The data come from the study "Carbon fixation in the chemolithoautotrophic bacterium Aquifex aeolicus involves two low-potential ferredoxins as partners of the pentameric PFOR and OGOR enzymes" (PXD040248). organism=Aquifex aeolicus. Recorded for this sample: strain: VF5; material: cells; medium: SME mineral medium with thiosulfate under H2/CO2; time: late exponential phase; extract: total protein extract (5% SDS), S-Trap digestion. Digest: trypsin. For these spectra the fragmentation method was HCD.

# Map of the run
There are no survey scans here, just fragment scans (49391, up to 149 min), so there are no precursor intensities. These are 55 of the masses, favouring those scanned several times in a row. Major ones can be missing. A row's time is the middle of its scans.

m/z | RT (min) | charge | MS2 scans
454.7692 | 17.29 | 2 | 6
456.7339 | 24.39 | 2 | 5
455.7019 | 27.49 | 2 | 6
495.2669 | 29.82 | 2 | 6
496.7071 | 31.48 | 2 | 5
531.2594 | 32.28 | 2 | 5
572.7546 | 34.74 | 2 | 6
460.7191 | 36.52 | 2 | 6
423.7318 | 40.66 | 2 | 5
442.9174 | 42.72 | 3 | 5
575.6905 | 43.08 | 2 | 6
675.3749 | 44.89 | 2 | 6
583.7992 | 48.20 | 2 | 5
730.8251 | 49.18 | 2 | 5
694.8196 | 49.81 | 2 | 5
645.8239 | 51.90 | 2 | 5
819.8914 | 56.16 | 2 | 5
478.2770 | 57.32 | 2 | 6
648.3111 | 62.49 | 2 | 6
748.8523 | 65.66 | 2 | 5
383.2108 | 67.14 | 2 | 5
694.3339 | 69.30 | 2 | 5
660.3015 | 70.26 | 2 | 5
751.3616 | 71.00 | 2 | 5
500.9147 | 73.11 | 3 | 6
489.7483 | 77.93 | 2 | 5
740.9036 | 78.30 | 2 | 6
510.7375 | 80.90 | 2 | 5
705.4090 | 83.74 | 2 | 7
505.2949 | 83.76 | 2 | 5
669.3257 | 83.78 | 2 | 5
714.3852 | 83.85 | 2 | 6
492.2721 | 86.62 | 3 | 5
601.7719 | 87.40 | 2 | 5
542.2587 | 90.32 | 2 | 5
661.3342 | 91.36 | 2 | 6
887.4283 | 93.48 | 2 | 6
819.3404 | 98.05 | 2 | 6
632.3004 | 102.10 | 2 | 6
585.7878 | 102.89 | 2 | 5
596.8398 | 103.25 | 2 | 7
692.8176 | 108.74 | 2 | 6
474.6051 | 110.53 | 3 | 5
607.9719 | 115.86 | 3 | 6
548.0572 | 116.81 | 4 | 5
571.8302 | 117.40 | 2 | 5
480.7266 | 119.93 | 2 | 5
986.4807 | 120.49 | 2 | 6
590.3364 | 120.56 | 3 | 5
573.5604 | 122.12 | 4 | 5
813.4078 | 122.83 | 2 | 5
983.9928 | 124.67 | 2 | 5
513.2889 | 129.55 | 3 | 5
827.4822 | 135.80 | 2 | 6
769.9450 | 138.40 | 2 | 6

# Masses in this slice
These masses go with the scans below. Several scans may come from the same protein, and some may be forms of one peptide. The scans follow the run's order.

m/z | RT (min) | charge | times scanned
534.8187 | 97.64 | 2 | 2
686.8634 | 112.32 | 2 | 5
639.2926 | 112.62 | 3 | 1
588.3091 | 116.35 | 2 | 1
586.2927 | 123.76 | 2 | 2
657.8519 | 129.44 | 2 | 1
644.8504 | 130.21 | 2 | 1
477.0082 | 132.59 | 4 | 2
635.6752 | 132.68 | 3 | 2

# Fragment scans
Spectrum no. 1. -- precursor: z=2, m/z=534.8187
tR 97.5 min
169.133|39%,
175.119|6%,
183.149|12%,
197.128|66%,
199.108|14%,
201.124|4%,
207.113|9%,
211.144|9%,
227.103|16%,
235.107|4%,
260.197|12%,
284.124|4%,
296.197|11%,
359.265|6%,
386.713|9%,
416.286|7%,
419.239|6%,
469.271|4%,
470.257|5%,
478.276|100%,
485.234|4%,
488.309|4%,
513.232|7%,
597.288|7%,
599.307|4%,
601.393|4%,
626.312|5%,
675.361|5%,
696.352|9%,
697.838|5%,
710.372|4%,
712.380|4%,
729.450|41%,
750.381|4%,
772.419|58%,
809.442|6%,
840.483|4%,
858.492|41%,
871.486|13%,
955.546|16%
Annotation: y2 at 260.197, y3 at 359.265, y4 at 488.309, y5 at 601.393, y7 at 729.450, y8 at 858.492, y9 at 955.546, y9++ at 478.276, b2 at 211.144, b7 at 710.372, b8 at 809.442, y8-H2O at 840.483, y9-H2O++ at 469.271, a2 at 183.149, internal PE-CO at 199.108, internal PE at 227.103, internal PEG at 284.124, internal PEGALE at 597.288
Putative peptide: LPEGALEVIK
How sure: 99%
Source protein: NADH-quinone oxidoreductase subunit C/D 1 (nuoC1, O66826)

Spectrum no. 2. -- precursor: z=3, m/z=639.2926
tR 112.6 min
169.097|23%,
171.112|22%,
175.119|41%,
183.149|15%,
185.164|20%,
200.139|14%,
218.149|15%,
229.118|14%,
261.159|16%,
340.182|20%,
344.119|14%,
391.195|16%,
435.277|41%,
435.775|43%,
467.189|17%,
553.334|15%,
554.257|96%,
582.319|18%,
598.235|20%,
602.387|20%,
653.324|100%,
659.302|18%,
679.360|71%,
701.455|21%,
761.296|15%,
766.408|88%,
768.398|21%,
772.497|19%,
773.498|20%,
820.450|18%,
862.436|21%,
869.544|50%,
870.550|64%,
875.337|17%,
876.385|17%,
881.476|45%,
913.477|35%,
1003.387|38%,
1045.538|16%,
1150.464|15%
Annotation: y1 at 175.119, y3 at 391.195, y4 at 554.257, y5 at 653.324, y6 at 766.408, y7 at 913.477, b4 at 467.189, b5 at 598.235, b6 at 761.296, b7 at 875.337, b8 at 1003.387, b9 at 1150.464, internal FL at 261.159
Putative peptide: AEHEMYNQFLVYTDR
How sure: 99%
Source protein: NADH-quinone oxidoreductase subunit C/D 1 (nuoC1, O66826)

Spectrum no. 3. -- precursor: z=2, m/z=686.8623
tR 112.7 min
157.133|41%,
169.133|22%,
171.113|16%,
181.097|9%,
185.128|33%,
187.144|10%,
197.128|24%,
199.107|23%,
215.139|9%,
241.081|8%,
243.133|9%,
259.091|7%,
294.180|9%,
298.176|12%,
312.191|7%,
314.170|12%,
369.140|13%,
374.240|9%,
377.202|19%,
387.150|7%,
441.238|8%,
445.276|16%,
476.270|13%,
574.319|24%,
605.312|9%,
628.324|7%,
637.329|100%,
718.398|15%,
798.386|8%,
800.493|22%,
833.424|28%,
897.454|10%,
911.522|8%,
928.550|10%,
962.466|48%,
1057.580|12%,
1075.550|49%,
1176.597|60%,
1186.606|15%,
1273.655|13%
Annotation: y3 at 377.202, y4 at 476.270, y5 at 605.312, y6 at 718.398, y7 at 833.424, y8 at 962.466, y9 at 1075.550, y10 at 1176.597, y11 at 1273.655, y11++ at 637.329, b2 at 197.128, b3 at 298.176, b8 at 897.454, y11-H2O++ at 628.324, a2 at 169.133, internal PT-CO at 171.113, internal PT-H2O at 181.097, internal TL-CO at 187.144, internal PT at 199.107, internal TL at 215.139, internal LE at 243.133, internal PTL-H2O at 294.180, internal PTL at 312.191
Putative peptide: VPTLEDLEVTEK
How sure: 99%
Source protein: NADH-quinone oxidoreductase subunit C/D 1 (nuoC1, O66826)

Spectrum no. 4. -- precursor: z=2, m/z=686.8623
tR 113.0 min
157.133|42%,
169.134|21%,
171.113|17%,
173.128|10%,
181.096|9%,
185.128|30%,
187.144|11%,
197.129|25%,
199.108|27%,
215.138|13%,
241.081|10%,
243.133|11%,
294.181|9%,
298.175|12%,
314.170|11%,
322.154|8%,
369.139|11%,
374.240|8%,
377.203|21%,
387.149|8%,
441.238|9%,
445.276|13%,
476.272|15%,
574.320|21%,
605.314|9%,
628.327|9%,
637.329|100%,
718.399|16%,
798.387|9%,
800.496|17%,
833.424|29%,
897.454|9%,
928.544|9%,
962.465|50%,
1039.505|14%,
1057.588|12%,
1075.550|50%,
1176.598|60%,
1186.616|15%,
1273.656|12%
The same precursor as scan 3 and at about the same time. Recurring here: that scan's y5, y6, y7, y8, y9, y10, y11 and y11++.
Annotation: y3 at 377.203, y4 at 476.272, y5 at 605.314, y6 at 718.399, y7 at 833.424, y8 at 962.465, y9 at 1075.550, y10 at 1176.598, y11 at 1273.656, y11++ at 637.329, b2 at 197.129, b3 at 298.175, b8 at 897.454, y11-H2O++ at 628.327, a2 at 169.134, internal PT-CO at 171.113, internal PT-H2O at 181.096, internal TL-CO at 187.144, internal PT at 199.108, internal TL at 215.138, internal LE at 243.133
Putative peptide: VPTLEDLEVTEK
How sure: 99%
Source protein: NADH-quinone oxidoreductase subunit C/D 1 (nuoC1, O66826)

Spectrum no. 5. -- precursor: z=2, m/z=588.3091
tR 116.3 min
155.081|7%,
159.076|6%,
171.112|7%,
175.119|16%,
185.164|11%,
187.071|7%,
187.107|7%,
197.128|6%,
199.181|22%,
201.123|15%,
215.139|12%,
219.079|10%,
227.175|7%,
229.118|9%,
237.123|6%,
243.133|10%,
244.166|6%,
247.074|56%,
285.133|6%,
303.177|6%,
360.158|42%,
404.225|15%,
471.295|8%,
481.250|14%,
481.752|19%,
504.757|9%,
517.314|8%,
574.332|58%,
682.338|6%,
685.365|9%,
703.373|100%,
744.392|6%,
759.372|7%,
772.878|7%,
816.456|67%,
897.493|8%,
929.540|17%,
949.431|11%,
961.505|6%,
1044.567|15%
Annotation: y1 at 175.119, y3 at 303.177, y4 at 404.225, y5 at 517.314, y6 at 574.332, y7 at 703.373, y8 at 816.456, y9 at 929.540, y10 at 1044.567, b2 at 247.074, b3 at 360.158, y7-H2O at 685.365, a2 at 219.079, internal TG at 159.076, internal GI at 171.112, internal EG at 187.071, internal IT-H2O at 197.128, internal II-CO at 199.181, internal DI-CO at 201.123, internal IT at 215.139, internal II at 227.175, internal DI at 229.118, internal IE at 243.133
Putative peptide: MDIIEGITGAR
How sure: 99%
Source protein: NADH-quinone oxidoreductase subunit C/D 1 (nuoC1, O66826)

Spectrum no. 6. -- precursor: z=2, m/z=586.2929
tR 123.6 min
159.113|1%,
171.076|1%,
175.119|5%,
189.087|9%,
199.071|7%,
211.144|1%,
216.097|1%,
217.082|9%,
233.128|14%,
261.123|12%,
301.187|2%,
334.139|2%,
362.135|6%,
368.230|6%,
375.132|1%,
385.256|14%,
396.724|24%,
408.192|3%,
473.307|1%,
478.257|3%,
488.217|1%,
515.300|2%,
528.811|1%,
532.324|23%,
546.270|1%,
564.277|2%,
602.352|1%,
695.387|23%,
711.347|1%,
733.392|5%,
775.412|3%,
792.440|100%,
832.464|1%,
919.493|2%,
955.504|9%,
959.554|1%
Annotation: y1 at 175.119, y3 at 385.256, y4 at 532.324, y5 at 695.387, y6 at 792.440, y6++ at 396.724, y7 at 955.504, y7++ at 478.257, b2 at 217.082, y3-NH3 at 368.230, y4-NH3 at 515.300, y6-NH3 at 775.412, b2-H2O at 199.071, b3-H2O at 362.135, a2 at 189.087, internal PL at 211.144, internal YP-CO at 233.128, internal YP at 261.123, internal PYF at 408.192
Putative peptide: DTYPYFPLR
How sure: 99%
Source protein: NADH-quinone oxidoreductase subunit C/D 1 (nuoC1, O66826)

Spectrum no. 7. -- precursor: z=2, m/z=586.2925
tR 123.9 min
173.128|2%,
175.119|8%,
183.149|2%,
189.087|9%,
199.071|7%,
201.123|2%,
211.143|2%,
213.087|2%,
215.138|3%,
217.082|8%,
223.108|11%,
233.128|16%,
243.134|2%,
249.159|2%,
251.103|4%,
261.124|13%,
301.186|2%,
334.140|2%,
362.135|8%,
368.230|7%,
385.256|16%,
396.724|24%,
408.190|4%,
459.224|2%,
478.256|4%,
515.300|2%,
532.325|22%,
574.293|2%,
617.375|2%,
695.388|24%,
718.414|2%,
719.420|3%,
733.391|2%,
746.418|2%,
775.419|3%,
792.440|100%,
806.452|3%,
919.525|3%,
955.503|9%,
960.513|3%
The same precursor as scan 6 and at about the same time. Shared peaks include that scan's y1, y3, y4, y5, y6, y6++, y7 and y7++.
Annotation: y1 at 175.119, y3 at 385.256, y4 at 532.325, y5 at 695.388, y6 at 792.440, y6++ at 396.724, y7 at 955.503, y7++ at 478.256, b2 at 217.082, y3-NH3 at 368.230, y4-NH3 at 515.300, y6-NH3 at 775.419, b2-H2O at 199.071, b3-H2O at 362.135, a2 at 189.087, internal PL-CO at 183.149, internal PL at 211.143, internal YP-CO at 233.128, internal YP at 261.124, internal PYF at 408.190
Putative peptide: DTYPYFPLR
How sure: 99%
Source protein: NADH-quinone oxidoreductase subunit C/D 1 (nuoC1, O66826)

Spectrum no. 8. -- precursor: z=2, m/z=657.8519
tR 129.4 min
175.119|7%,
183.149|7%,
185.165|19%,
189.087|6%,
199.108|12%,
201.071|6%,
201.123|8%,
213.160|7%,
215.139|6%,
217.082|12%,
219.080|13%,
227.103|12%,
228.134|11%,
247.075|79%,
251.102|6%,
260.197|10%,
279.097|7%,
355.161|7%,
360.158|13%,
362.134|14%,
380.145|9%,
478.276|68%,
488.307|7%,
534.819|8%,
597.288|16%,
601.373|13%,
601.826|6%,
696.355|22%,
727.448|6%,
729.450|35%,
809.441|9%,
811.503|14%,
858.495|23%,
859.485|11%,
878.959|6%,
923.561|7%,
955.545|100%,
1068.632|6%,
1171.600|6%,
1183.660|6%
Against scan 1, this peptide measures about 246.07 Da heavier. Recurring here: that scan's y2, y4, y7, y8, y9 and y9++.
Annotation: y2 at 260.197, y4 at 488.307, y7 at 729.450, y8 at 858.495, y9 at 955.545, y9++ at 478.276, y10 at 1068.632, y10++ at 534.819, y11 at 1183.660, b2 at 247.075, b3 at 360.158, a2 at 219.080, internal VI-CO at 185.165, internal PE-CO at 199.108, internal VI at 213.160, internal PE at 227.103, internal PEGA at 355.161, internal PEGALE at 597.288
Putative peptide: MDLPEGALEVIK
How sure: 99%
Source protein: NADH-quinone oxidoreductase subunit C/D 1 (nuoC1, O66826)

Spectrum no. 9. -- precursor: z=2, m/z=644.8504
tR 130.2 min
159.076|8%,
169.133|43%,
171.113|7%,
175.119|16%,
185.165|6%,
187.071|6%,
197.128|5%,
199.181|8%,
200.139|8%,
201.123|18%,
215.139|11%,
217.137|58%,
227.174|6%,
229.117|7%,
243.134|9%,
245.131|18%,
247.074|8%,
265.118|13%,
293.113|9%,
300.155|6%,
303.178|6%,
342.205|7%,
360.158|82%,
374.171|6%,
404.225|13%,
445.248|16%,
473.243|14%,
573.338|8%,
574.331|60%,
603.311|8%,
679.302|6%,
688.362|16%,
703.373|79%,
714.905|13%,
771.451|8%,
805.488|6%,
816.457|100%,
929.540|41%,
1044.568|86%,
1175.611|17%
Relative to scan 5, the neutral mass is about 113.08 Da heavier. Shared peaks include scan 5's y1, y3, y4, y6, y7, y8, y9 and y10. Moved by the same mass: scan 5's b2 to 360.158 (b3 here), b3 to 473.243 (b4 here).
Annotation: y1 at 175.119, y3 at 303.178, y4 at 404.225, y6 at 574.331, y7 at 703.373, y8 at 816.457, y9 at 929.540, y10 at 1044.568, y11 at 1175.611, b2 at 245.131, b3 at 360.158, b4 at 473.243, a2 at 217.137, a4 at 445.248, internal TG at 159.076, internal GI at 171.113, internal EG at 187.071, internal IT-H2O at 197.128, internal II-CO at 199.181, internal DI-CO at 201.123, internal IT at 215.139, internal II at 227.174, internal DI at 229.117, internal IE at 243.134, internal MD at 247.074, internal IEG at 300.155, internal DII at 342.205
Putative peptide: IMDIIEGITGAR
How sure: 99%
Source protein: NADH-quinone oxidoreductase subunit C/D 1 (nuoC1, O66826)

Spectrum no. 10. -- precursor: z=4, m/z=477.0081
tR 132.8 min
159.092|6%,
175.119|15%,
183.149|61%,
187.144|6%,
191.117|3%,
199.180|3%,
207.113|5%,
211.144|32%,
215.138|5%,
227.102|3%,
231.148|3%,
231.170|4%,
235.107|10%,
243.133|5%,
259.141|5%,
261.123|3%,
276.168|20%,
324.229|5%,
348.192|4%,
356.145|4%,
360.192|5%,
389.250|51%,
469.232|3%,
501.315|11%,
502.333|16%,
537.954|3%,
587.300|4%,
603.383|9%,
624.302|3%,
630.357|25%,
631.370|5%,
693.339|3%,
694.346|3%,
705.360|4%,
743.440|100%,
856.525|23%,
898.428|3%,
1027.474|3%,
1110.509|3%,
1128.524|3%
Annotation: y1 at 175.119, y3 at 389.250, y4 at 502.333, y5 at 603.383, b2 at 276.168, b9++ at 587.300, b2-NH3 at 259.141, b11-H2O++ at 693.339, internal PEE at 356.145, internal PEEL at 469.232, imm(W) at 159.092
Putative peptide: KFPEELKDWETILTR
How sure: 90%
Source protein: NADH-quinone oxidoreductase subunit C/D 1 (nuoC1, O66826)

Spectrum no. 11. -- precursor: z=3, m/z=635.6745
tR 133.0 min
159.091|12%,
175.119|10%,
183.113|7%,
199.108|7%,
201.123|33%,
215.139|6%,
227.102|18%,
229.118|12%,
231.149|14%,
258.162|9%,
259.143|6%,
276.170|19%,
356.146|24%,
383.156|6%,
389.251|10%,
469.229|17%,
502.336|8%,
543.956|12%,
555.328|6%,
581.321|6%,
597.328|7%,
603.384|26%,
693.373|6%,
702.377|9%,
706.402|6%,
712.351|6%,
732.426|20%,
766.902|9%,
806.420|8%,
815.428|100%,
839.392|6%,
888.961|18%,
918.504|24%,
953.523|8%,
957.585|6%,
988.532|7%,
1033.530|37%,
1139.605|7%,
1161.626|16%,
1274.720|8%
Same neutral mass as scan 10, at another charge and at about the same time. Recurring here: that scan's b2, y1, y3, y4 and y5.
Annotation: y1 at 175.119, y3 at 389.251, y4 at 502.336, y5 at 603.384, y6 at 732.426, y7 at 918.504, y8 at 1033.530, y9 at 1161.626, y9++ at 581.321, y10 at 1274.720, y11++ at 702.377, y12++ at 766.902, y13+++ at 543.956, y14++ at 888.961, b2 at 276.170, b13++ at 815.428, y11-H2O++ at 693.373, b2-H2O at 258.162, b2-NH3 at 259.143, b13-H2O++ at 806.420, internal PE-CO at 199.108, internal TI at 215.139, internal PE at 227.102, internal PEE at 356.146, internal PEEL at 469.229, internal PEELK at 597.328, internal PEELKD at 712.351, imm(W) at 159.091
Putative peptide: KFPEELKDWETILTR
How sure: 99%
Source protein: NADH-quinone oxidoreductase subunit C/D 1 (nuoC1, O66826)

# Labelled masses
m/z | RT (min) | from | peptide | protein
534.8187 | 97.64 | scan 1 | LPEGALEVIK | nuoC1
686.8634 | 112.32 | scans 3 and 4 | VPTLEDLEVTEK | nuoC1
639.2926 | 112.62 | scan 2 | AEHEMYNQFLVYTDR | nuoC1
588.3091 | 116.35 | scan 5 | MDIIEGITGAR | nuoC1
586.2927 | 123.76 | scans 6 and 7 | DTYPYFPLR | nuoC1
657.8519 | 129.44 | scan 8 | MDLPEGALEVIK | nuoC1
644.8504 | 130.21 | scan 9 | IMDIIEGITGAR | nuoC1
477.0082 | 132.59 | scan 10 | KFPEELKDWETILTR | nuoC1
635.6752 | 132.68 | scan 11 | KFPEELKDWETILTR | nuoC1

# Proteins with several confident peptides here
- Scans 1, 2, 3, 4, 5, 6, 7, 8, 9, 10 and 11: 8 peptides of NADH-quinone oxidoreductase subunit C/D 1 (nuoC1, O66826). These scans cover residues 153-161, 199-210, 263-277, 351-362, 375-386 and 391-405 of its 593 residues.